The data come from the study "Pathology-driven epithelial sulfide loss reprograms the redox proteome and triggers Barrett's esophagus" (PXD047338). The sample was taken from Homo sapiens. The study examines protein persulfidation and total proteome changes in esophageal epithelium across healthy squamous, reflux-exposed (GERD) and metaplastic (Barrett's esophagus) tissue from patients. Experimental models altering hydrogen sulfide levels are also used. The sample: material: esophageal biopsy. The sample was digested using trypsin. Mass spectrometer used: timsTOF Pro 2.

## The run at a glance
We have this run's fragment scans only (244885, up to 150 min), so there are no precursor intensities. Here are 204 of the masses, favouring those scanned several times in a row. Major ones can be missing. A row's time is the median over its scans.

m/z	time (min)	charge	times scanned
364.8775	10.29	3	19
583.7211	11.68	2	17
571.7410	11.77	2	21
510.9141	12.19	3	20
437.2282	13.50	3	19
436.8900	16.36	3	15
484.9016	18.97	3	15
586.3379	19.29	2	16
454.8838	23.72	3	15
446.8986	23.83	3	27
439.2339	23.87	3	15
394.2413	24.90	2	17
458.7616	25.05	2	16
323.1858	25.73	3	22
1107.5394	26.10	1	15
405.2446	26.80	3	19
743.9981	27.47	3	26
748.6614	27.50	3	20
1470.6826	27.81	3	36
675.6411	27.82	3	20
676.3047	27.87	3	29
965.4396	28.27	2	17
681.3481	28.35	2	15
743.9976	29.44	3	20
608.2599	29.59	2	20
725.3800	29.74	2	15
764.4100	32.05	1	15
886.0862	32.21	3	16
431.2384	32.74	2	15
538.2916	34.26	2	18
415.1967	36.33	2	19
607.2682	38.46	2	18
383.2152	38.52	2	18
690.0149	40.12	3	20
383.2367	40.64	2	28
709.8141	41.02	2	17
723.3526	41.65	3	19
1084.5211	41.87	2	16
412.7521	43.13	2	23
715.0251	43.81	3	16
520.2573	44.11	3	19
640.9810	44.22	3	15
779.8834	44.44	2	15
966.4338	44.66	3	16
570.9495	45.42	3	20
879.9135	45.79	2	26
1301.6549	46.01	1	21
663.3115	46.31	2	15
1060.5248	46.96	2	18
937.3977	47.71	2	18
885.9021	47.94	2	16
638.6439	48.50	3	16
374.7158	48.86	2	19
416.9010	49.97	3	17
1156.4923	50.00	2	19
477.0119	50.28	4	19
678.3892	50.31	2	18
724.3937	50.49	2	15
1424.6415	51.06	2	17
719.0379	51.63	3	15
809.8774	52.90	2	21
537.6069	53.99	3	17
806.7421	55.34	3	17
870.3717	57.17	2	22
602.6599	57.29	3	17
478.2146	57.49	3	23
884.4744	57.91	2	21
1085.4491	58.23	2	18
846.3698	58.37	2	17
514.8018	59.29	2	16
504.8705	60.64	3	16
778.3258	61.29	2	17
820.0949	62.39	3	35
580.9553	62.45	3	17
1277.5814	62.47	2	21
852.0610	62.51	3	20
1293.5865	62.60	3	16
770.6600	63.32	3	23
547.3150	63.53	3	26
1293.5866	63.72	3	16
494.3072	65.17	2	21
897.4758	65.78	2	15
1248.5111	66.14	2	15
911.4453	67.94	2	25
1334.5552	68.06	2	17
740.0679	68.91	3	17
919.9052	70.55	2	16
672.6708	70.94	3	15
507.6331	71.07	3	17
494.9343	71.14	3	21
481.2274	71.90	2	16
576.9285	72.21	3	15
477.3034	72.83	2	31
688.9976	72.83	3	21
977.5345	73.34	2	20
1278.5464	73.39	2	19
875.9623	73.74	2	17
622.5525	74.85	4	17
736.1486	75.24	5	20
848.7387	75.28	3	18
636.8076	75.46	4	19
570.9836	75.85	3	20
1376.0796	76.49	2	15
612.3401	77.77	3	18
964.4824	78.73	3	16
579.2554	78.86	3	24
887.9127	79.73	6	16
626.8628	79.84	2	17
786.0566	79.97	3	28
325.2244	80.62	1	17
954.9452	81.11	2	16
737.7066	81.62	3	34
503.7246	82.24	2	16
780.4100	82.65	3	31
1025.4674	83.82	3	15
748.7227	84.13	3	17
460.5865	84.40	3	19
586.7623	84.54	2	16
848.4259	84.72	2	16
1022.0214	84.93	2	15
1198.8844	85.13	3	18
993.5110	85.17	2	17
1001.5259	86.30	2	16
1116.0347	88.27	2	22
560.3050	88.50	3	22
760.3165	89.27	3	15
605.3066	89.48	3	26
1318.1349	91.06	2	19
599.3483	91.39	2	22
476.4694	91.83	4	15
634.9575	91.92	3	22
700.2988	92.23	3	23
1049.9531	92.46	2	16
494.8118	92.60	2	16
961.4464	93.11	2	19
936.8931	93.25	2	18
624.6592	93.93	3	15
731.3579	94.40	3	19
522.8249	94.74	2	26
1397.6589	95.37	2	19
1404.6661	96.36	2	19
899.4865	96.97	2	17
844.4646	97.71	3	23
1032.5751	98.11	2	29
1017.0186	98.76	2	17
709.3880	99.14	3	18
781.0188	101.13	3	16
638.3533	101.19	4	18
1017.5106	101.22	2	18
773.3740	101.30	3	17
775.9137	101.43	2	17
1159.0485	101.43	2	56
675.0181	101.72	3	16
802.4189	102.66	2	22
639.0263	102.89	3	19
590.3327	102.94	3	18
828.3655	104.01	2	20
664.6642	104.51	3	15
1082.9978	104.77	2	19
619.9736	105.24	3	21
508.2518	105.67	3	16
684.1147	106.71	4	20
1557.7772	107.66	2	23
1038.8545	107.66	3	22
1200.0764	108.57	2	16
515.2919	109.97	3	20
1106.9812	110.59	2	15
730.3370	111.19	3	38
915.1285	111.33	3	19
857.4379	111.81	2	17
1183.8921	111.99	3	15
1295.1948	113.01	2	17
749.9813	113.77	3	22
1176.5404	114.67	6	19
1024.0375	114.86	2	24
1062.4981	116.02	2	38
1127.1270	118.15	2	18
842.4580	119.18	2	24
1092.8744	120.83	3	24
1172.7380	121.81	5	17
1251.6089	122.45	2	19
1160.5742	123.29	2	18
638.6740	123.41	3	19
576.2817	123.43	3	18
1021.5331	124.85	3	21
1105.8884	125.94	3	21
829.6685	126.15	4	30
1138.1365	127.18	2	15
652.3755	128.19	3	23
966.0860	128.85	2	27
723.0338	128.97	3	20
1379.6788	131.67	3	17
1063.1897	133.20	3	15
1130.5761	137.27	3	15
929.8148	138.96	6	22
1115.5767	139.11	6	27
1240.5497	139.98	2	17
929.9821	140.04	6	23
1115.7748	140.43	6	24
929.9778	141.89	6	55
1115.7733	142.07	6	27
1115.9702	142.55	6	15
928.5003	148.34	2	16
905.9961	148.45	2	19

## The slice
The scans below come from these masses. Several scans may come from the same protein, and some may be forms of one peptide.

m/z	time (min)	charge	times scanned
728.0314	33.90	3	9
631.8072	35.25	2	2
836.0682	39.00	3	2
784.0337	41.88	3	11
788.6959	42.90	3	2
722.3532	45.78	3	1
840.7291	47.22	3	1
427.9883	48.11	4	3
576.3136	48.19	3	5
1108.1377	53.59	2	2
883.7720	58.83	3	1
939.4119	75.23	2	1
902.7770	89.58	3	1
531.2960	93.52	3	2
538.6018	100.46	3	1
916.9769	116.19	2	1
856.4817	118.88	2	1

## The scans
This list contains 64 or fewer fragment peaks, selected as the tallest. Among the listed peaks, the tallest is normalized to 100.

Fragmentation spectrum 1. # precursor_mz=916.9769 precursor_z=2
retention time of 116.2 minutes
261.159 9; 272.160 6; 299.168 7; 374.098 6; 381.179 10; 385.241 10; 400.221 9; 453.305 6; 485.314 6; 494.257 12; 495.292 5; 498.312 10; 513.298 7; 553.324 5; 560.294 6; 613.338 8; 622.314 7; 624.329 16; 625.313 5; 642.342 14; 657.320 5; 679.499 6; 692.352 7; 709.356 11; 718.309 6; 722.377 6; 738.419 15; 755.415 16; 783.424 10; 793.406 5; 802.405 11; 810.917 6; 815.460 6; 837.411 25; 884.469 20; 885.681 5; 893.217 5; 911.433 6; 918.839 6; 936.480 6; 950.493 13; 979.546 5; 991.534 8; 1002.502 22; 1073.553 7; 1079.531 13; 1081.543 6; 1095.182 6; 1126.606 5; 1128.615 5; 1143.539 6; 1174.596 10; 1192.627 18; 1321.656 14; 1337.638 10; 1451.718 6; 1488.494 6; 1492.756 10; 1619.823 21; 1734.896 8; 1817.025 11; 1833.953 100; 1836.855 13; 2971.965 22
Identified fragments:
381.18	y3 +SM[+15.9949]K
494.26	y4 +L
622.31	y5 +Q
709.36	y6 +S
837.41	y7 +Q
950.49	y8 +L
1079.53	y9 +E
1192.63	y10 +I
1321.66	y11 +E
810.92	y14++ +Q[+0.9840]GL
1128.62	y10-CH4SO
1174.60	y10-H2O
802.41	y14-NH3++
624.33	b6-NH3
979.55	b9-NH3
Call: VLQ[+0.9840]GLEIELQSQLSM[+15.9949]K, probability 0.45; alternatively VLQGLEIELQSQLSM[+15.9949]K selected as M+1, probability 0.25
The 1 Da shift has two readings: isotope or deamidation.
From: Keratin, type I cytoskeletal 16 (KRT16, P08779) (or a close relative), a common contaminant, if the peptide is right

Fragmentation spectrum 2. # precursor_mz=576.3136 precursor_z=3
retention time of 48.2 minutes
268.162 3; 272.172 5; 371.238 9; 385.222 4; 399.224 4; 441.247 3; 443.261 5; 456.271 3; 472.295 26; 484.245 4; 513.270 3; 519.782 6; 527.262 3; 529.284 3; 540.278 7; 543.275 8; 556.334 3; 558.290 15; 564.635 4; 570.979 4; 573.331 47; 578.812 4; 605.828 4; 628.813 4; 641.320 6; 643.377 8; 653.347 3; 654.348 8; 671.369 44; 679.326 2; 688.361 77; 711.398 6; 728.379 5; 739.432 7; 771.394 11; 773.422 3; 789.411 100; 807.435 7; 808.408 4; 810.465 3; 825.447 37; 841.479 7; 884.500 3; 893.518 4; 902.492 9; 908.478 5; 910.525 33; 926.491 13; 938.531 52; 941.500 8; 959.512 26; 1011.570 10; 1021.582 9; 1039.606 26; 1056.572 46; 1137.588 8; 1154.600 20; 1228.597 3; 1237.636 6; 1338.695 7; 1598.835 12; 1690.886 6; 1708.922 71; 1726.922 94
Identified fragments:
272.17	y2 +PR
371.24	y3 +V
472.30	y4 +T
573.33	y5 +T
688.36	y6 +D
789.41	y7 +T
902.49	y8 +L
959.51	y9 +G
1056.57	y10 +P
1598.84	y15
443.26	b4
558.29	b5 +D
671.37	b6 +I
825.45	b8 +PG
938.53	b9 +L
1154.60	b11 +TD
728.38	b14++ +TTV
771.39	y7-H2O
941.50	y9-H2O
519.78	y10-H2O++
540.28	b5-H2O
654.35	b6-NH3
807.44	b8-H2O
808.41	b8-NH3
1021.58	b10-H2O
1137.59	b11-NH3
1237.64	b12-H2O
1338.70	b13-H2O
643.38	a6
1726.92	prec
399.22	internal-TTVP
Call: KGEKDIPGLTDTTVPR, probability 0.99
From: Small ribosomal subunit protein eS6 (RPS6, P62753)

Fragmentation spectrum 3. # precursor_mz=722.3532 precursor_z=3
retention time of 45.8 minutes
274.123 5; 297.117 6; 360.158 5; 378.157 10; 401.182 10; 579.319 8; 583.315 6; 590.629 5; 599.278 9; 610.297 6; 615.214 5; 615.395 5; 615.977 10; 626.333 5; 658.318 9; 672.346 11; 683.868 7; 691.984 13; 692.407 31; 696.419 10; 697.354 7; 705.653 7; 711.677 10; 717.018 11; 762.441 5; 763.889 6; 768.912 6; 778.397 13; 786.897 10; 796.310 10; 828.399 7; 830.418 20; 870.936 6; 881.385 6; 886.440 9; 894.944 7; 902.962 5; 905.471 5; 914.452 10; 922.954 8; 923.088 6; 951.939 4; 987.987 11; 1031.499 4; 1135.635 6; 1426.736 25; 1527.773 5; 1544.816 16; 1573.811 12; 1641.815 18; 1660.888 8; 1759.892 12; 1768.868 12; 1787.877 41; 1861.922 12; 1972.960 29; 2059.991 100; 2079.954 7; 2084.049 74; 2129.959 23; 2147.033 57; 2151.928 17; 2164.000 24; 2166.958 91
Identified fragments:
378.16	y4
579.32	b5
692.41	b6 +L
626.33	b11++
786.90	b14++ +SSF
830.42	b15++ +S
1787.88	b16 +Q
922.95	b17++ +G
1972.96	b18 +Q
2059.99	b19 +S
1641.82	b15-H2O
1759.89	a16
Call: [-17.0265]-QTRPILKEQSSSSFSQGQSS, probability 0.90
From: Keratin, type I cytoskeletal 16 (KRT16, P08779) (or a close relative), a common contaminant

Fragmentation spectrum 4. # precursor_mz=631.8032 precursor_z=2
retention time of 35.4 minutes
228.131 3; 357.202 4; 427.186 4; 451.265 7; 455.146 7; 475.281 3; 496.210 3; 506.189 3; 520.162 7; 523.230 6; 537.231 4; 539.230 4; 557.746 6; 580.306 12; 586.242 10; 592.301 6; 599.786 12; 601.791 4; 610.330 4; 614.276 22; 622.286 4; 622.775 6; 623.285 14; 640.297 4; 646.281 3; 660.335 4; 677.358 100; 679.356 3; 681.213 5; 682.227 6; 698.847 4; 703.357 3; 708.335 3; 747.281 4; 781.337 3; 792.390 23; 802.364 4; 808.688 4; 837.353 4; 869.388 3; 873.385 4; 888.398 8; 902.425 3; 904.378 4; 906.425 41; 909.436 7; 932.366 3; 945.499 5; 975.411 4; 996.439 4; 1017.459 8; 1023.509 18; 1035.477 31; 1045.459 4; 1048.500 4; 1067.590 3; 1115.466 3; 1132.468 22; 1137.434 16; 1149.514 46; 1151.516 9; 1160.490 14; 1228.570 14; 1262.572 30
Identified fragments:
451.27	y3 +YIR
580.31	y4 +E
677.36	y5 +P
792.39	y6 +D
906.43	y7 +N
1035.48	y8 +E
1149.51	y9 +N
228.13	b2 +IN
586.24	b5 +END
975.41	b8 +PEY
660.34	y5-NH3
1017.46	y8-H2O
1132.47	y9-NH3
623.29	prec-NH3++
Call: INENDPEYIR, probability 0.99
From: Gamma-adducin (ADD3, Q9UEY8)

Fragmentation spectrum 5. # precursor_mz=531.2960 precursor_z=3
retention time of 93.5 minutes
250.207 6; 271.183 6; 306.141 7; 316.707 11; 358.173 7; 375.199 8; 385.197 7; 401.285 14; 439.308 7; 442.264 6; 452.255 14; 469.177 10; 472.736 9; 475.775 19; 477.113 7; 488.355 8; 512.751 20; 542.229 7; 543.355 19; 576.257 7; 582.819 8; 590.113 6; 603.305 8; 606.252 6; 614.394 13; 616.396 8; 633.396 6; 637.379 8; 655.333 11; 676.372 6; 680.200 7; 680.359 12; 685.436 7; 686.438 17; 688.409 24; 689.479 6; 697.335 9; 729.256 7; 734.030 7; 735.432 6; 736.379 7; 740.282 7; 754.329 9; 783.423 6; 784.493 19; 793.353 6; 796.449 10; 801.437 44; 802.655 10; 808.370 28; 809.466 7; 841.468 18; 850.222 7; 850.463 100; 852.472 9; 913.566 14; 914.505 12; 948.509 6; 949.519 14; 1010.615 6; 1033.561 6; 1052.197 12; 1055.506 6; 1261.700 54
Identified fragments:
401.29	y3 +ILR
543.36	y5 +AA
614.39	y6 +A
685.44	y7 +A
784.49	y8 +V
808.37	b8
Call: LEQPDPGAVAAAAILR, probability 0.90
From: Triokinase/FMN cyclase (TKFC, Q3LXA3)

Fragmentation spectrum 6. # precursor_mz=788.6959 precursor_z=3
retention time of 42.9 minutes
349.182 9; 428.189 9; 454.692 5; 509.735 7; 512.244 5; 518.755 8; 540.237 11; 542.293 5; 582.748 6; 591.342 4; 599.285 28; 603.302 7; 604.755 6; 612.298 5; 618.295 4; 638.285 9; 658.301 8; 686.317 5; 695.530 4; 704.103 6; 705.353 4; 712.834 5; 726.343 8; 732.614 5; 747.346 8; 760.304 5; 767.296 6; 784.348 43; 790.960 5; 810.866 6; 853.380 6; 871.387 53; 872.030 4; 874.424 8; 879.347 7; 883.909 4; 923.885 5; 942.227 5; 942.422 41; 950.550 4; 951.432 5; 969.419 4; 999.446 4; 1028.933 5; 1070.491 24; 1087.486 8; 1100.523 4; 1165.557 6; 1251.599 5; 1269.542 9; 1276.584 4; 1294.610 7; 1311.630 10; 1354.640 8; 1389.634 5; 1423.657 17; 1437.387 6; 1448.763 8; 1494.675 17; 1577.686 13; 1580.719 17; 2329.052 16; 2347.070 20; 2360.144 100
Identified fragments:
349.18	y3 +SSR
512.24	y4 +Y
599.29	y5 +S
784.35	y7 +GQ
871.39	y8 +S
942.42	y9 +A
1070.49	y10 +Q
969.42	y18++
1294.61	b12
853.38	y8-H2O
810.87	b16-NH3++
874.42	b17-H2O++
999.45	b19-H2O++
Call: LLE[+14.0157]GEDAHLSSQQASGQSYSSR, probability 0.25; alternatively LLEGE[+14.0157]DAHLSSQQASGQSYSSR, probability 0.10; alternatively LLEGED[+14.0157]AHLSSQQASGQSYSSR, probability 0.05
These differ only in where the modification sits.
From: Keratin, type I cytoskeletal 16 (KRT16, P08779) (or a close relative), a common contaminant, if the peptide is right

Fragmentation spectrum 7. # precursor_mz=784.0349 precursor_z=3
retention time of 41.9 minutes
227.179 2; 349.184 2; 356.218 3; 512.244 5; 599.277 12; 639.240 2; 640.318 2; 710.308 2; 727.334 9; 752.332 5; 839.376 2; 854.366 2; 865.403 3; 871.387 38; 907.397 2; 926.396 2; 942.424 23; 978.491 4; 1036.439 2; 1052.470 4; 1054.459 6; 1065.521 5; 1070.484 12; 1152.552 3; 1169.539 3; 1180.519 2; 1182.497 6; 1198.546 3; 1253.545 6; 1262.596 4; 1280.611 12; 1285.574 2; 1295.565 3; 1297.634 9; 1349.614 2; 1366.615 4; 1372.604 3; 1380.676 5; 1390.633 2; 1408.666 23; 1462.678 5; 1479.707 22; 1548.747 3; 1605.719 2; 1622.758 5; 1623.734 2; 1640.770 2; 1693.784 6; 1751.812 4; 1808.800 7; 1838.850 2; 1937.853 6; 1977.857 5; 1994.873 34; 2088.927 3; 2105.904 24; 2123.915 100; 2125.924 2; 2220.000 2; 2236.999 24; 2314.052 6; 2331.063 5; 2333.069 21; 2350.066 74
Identified fragments:
349.18	y3 +SSR
512.24	y4 +Y
599.28	y5 +S
727.33	y6 +Q
871.39	y8 +SG
942.42	y9 +A
1070.48	y10 +Q
1198.55	y11 +Q
1285.57	y12 +S
1372.60	y13 +S
1622.76	y15 +HL
1693.78	y16 +A
1808.80	y17 +D
1937.85	y18 +E
1994.87	y19 +G
2123.92	y20 +E
2237.00	y21 +L
356.22	b3 +LLE
865.40	b8
978.49	b9 +L
1065.52	b10 +S
1152.55	b11 +S
1280.61	b12 +Q
1408.67	b13 +Q
1479.71	b14 +A
1751.81	b17 +SGQ
1838.85	b18 +S
2088.93	b20 +YS
710.31	y6-NH3
854.37	y8-NH3
1052.47	y10-H2O
1180.52	y11-H2O
1977.86	y19-NH3
2105.90	y20-H2O
1262.60	b12-H2O
1462.68	b14-NH3
1380.68	a13
Call: LLEGEDAHLSSQQASGQSYSSR, probability 0.99
From: Keratin, type I cytoskeletal 16 (KRT16, P08779) (or a close relative), a common contaminant

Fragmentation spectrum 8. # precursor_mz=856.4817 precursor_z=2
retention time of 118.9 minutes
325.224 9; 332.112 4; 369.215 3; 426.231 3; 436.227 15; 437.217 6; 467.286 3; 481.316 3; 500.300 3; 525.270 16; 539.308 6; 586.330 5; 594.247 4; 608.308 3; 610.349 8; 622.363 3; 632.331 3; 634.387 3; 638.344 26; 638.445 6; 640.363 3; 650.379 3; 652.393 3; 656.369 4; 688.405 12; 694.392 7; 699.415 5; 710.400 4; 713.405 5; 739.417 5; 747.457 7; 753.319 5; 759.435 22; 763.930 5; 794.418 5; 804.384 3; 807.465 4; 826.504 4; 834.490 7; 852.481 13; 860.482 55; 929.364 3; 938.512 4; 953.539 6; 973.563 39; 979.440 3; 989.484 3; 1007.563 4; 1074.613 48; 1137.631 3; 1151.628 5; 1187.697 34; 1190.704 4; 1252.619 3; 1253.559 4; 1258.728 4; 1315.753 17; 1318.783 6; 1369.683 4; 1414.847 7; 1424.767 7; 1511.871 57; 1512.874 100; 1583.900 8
Identified fragments:
688.41	y6
759.44	y7 +A
860.48	y8 +T
973.56	y9 +L
1074.61	y10 +T
1187.70	y11 +L
1258.73	y12 +A
1315.75	y13 +G
1414.85	y14 +V
1511.87	y15 +P
525.27	b6
638.34	b7 +L
852.48	b9 +TL
953.54	b10 +T
1137.63	b12 +AL
1424.77	b15 +TEG
699.42	y14-NH3++
436.23	b5-H2O
1512.87	y15 iso1
Call: EAPVGALTLTALTEGIR, probability 0.99
From: Maestro heat-like repeat-containing protein family member 6 (MROH6, A6NGR9)

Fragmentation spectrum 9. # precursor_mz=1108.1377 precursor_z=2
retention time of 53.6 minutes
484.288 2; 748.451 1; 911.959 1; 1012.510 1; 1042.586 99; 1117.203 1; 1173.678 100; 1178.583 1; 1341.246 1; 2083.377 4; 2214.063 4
Identified fragments: none
Call: unknown

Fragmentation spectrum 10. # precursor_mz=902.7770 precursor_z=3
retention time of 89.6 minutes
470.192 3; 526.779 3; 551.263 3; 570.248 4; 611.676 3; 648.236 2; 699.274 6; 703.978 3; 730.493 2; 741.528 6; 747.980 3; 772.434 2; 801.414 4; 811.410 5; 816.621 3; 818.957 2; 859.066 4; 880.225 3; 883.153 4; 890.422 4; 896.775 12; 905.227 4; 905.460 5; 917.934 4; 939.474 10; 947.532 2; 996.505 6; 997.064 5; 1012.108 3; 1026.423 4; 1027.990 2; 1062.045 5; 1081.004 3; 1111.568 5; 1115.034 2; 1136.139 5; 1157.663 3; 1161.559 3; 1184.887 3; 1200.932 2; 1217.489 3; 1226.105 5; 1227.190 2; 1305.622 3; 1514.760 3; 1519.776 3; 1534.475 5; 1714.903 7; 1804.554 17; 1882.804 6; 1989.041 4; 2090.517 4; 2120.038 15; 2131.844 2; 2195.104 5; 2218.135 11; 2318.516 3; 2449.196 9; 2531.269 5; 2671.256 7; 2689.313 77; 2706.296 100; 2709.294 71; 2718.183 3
Identified fragments:
1714.90	y14
939.47	y15++ +Y
2120.04	y17 +EL
2449.20	y20 +TEV
470.19	b4-H2O
570.25	b5-NH3
699.27	b6-NH3
896.78	prec-H2O+++
Call: QETEVELYNEFPEPIKLDKNDR, probability 0.60
From: Ras-related protein Rab-7a (RAB7A, P51149), if the peptide is right

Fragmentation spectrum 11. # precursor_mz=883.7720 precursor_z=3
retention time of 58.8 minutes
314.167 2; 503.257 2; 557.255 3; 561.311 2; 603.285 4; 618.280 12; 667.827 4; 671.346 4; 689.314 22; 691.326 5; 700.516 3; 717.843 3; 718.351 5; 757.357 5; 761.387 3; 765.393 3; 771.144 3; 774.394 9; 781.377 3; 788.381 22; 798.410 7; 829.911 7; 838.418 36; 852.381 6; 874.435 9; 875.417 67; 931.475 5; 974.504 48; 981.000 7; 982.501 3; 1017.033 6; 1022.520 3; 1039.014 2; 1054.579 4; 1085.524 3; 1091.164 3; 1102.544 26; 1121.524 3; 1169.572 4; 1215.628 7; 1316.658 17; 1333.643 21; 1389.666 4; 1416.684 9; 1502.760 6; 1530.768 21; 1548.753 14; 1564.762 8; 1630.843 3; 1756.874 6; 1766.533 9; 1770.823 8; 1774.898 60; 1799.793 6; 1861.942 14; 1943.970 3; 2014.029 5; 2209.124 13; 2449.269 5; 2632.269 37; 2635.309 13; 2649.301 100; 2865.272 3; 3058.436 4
Identified fragments: none
Call: no confident match

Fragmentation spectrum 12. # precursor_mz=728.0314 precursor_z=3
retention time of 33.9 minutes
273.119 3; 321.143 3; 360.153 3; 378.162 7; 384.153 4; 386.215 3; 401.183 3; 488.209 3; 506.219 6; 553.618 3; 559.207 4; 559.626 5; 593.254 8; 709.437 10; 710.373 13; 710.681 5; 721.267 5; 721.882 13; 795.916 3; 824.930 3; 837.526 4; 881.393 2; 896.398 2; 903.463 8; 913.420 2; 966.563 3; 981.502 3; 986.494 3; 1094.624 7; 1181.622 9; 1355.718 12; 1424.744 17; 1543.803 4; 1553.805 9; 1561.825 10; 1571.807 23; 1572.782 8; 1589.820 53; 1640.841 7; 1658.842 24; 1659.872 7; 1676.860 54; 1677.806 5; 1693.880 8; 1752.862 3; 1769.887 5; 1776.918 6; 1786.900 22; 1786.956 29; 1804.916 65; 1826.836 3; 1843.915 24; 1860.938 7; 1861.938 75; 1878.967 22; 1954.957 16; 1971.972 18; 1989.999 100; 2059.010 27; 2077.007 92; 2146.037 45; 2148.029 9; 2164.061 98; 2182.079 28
Compared with scan 3, this peptide measures about 17.03 Da heavier. The peaks in common include that scan's y4. Shifted by that mass: that scan's b6 to 709.44, b16 to 1804.92, b18 to 1990.00, b19 to 2077.01.
Identified fragments:
321.14	y3 +QSS
378.16	y4 +G
506.22	y5 +Q
593.25	y6 +S
386.22	b3 +QTR
709.44	b6 +PIL
837.53	b7 +K
966.56	b8 +E
1094.62	b9 +Q
1355.72	b12 +SSS
721.88	b13++ +S
1589.82	b14 +F
1676.86	b15 +S
1804.92	b16 +Q
1861.94	b17 +G
1990.00	b18 +Q
2077.01	b19 +S
360.15	y4-H2O
488.21	y5-H2O
1424.74	b13-H2O
1571.81	b14-H2O
1572.78	b14-NH3
1658.84	b15-H2O
1786.90	b16-H2O
1843.92	b17-H2O
1971.97	b18-H2O
986.49	b18-H2O++
2059.01	b19-H2O
1561.83	a14
1776.92	a16
2182.08	prec
273.12	internal-SQG
Call: QTRPILKEQSSSSFSQGQSS, probability 0.99
From: Keratin, type I cytoskeletal 16 (KRT16, P08779) (or a close relative), a common contaminant

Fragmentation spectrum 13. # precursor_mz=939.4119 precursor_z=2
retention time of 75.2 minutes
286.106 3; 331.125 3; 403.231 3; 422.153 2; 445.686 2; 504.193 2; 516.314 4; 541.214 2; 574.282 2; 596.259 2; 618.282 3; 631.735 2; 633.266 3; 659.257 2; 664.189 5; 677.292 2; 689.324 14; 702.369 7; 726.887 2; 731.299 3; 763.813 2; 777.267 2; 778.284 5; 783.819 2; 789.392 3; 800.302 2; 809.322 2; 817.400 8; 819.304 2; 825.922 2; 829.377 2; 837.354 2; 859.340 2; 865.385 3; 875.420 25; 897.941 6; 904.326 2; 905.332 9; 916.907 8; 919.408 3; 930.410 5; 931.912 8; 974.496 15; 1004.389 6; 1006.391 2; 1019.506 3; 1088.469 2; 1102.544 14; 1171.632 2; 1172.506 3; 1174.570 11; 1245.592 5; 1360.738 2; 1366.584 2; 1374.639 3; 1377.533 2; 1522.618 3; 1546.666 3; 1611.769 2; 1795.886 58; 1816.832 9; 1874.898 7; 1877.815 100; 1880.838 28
Identified fragments:
403.23	y3 +DLR
516.31	y4 +I
702.37	y6 +GE
817.40	y7 +D
1174.57	y10 +DEL
1245.59	y11 +A
1374.64	y12 +E
504.19	b5
819.30	b8 +EAD
829.38	y15-H2O++
286.11	b3-H2O
930.41	prec-H2O++
1877.82	prec
Call: DSTAEEADELDGEIDLR, probability 0.90
From: TRIO and F-actin-binding protein (TRIOBP, Q9H2D6)

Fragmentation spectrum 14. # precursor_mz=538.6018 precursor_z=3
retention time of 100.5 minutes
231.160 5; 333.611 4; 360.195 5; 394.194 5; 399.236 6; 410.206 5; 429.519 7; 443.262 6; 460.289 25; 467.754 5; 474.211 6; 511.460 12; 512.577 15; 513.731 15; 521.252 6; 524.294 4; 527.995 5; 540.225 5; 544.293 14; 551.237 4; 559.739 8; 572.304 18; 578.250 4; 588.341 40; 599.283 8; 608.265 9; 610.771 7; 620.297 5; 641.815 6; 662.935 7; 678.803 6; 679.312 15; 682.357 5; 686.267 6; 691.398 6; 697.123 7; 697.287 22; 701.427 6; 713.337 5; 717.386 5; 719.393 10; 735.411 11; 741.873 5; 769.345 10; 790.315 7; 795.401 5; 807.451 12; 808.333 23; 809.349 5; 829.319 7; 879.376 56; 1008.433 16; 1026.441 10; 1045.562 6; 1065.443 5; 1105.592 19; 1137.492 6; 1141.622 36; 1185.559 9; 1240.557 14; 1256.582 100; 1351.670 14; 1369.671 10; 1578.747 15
Identified fragments:
460.29	y4
588.34	y5 +Q
735.41	y6 +F
467.75	y8++ +QA
808.33	b7
879.38	b8 +A
1026.44	b9 +F
443.26	y4-NH3
717.39	y6-H2O
641.82	y11-H2O++
410.21	b4-H2O
790.32	b7-H2O
1008.43	b9-H2O
1137.49	b10-NH3
Call: EAINVEQAFQTIAR with an aluminium ion in place of three protons (+23.958 Da); the site is not settled, probability 0.40
From: Ras-related protein Rab-7a (RAB7A, P51149), if the peptide is right

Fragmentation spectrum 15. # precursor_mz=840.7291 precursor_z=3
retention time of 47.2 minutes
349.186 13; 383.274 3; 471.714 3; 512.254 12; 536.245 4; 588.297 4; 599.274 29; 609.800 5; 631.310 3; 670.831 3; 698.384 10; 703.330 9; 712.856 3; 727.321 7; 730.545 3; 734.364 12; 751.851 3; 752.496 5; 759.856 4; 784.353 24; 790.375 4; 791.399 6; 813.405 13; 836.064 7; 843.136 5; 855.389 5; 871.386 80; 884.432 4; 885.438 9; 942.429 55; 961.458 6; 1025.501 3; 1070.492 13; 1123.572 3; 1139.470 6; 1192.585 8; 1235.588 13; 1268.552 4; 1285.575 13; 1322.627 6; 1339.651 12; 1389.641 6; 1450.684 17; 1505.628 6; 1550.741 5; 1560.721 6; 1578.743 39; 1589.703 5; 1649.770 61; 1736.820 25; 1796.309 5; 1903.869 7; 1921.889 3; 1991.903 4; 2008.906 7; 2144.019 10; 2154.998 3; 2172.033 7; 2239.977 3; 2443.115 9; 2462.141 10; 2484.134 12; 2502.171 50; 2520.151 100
Identified fragments: none
Call: unidentified

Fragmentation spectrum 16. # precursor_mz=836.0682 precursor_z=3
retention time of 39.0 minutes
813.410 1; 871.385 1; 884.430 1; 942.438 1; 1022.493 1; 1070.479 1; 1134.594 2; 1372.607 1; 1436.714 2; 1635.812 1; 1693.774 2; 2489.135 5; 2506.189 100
Relative to scan 7, the neutral mass is about 156.10 Da heavier. The peaks in common include scan 7's y8, y9, y10, y13 and y16. Shifted by that mass: that scan's b9 to 1134.59 (b10 here), b12 to 1436.71 (b13 here), b14 to 1635.81 (b15 here).
Identified fragments:
871.39	y8
942.44	y9 +A
1070.48	y10 +Q
1372.61	y13 +SSQ
1693.77	y16 +AHL
813.41	b7
884.43	b8 +A
1134.59	b10 +HL
1436.71	b13 +SSQ
1635.81	b15 +QA
2506.19	prec
Call: RLLEGEDAHLSSQQASGQSYSSR, probability 0.90
From: Keratin, type I cytoskeletal 16 (KRT16, P08779) (or a close relative), a common contaminant

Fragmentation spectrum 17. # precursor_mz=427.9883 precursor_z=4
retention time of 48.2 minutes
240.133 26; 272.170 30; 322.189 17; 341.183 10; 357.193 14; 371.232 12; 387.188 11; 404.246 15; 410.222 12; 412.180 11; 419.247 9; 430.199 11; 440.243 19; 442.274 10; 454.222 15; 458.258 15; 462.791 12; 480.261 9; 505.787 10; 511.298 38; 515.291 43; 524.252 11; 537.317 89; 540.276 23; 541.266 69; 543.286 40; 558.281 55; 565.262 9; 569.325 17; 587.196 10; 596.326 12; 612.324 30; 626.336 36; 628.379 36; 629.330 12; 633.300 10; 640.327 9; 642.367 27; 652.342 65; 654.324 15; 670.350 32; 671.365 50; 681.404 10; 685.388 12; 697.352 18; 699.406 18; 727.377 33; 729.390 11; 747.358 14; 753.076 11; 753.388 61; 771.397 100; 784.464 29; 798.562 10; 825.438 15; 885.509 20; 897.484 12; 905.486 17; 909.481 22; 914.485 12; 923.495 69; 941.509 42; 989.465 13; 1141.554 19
Identified fragments:
272.17	y2 +PR
371.23	y3 +V
670.35	y6 +DTT[-18.0106]
771.40	y7 +T
941.51	y9 +GL
558.28	b5
671.37	b6 +I
825.44	b8 +PG
537.32	y5-H2O
652.34	y6-H2O
753.39	y7-H2O
923.50	y9-H2O
540.28	b5-H2O
541.27	b5-NH3
387.19	internal-GLTD
Call: KGEKDIPGLTDTT[-18.0106]VPR, probability 0.15; alternatively KGEKDIPGLTDT[-18.0106]TVPR, probability 0.15; alternatively KGEKDIPGLTD[-18.0106]TTVPR, probability 0.10
These differ only in where the modification sits.
From: Small ribosomal subunit protein eS6 (RPS6, P62753), if the peptide is right

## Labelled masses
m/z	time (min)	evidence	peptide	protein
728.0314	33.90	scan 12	QTRPILKEQSSSSFSQGQSS	KRT16 (or a close relative), a contaminant
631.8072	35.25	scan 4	INENDPEYIR	ADD3
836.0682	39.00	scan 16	RLLEGEDAHLSSQQASGQSYSSR	KRT16 (or a close relative), a contaminant
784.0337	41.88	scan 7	LLEGEDAHLSSQQASGQSYSSR	KRT16 (or a close relative), a contaminant
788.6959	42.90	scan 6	LLE[+14.0157]GEDAHLSSQQASGQSYSSR (only a guess)	KRT16 (or a close relative), a contaminant, if the peptide is right
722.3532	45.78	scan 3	[-17.0265]-QTRPILKEQSSSSFSQGQSS	KRT16 (or a close relative), a contaminant
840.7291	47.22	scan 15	unlabelled	-
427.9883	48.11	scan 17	KGEKDIPGLTDTT[-18.0106]VPR (only a guess)	RPS6, if the peptide is right
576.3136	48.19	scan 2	KGEKDIPGLTDTTVPR	RPS6
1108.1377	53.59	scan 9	unlabelled	-
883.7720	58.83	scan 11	unlabelled	-
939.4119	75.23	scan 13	DSTAEEADELDGEIDLR	TRIOBP
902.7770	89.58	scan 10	QETEVELYNEFPEPIKLDKNDR (uncertain)	RAB7A, if the peptide is right
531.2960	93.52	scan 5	LEQPDPGAVAAAAILR	TKFC
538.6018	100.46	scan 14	EAINVEQAFQTIAR + an aluminium ion in place of three protons (+23.958 Da) (site open) (only a guess)	RAB7A, if the peptide is right
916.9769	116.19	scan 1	VLQ[+0.9840]GLEIELQSQLSM[+15.9949]K (only a guess)	KRT16 (or a close relative), a contaminant, if the peptide is right
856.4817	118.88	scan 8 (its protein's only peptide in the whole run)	EAPVGALTLTALTEGIR	MROH6 (rests on one peptide)

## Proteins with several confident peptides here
- Scans 3, 7, 12 and 16: 3 peptides of Keratin, type I cytoskeletal 16 (KRT16, P08779), a common contaminant. These scans cover residues 419-441 and 454-473 of its 473 residues. Scans 1 and 6 may belong here too.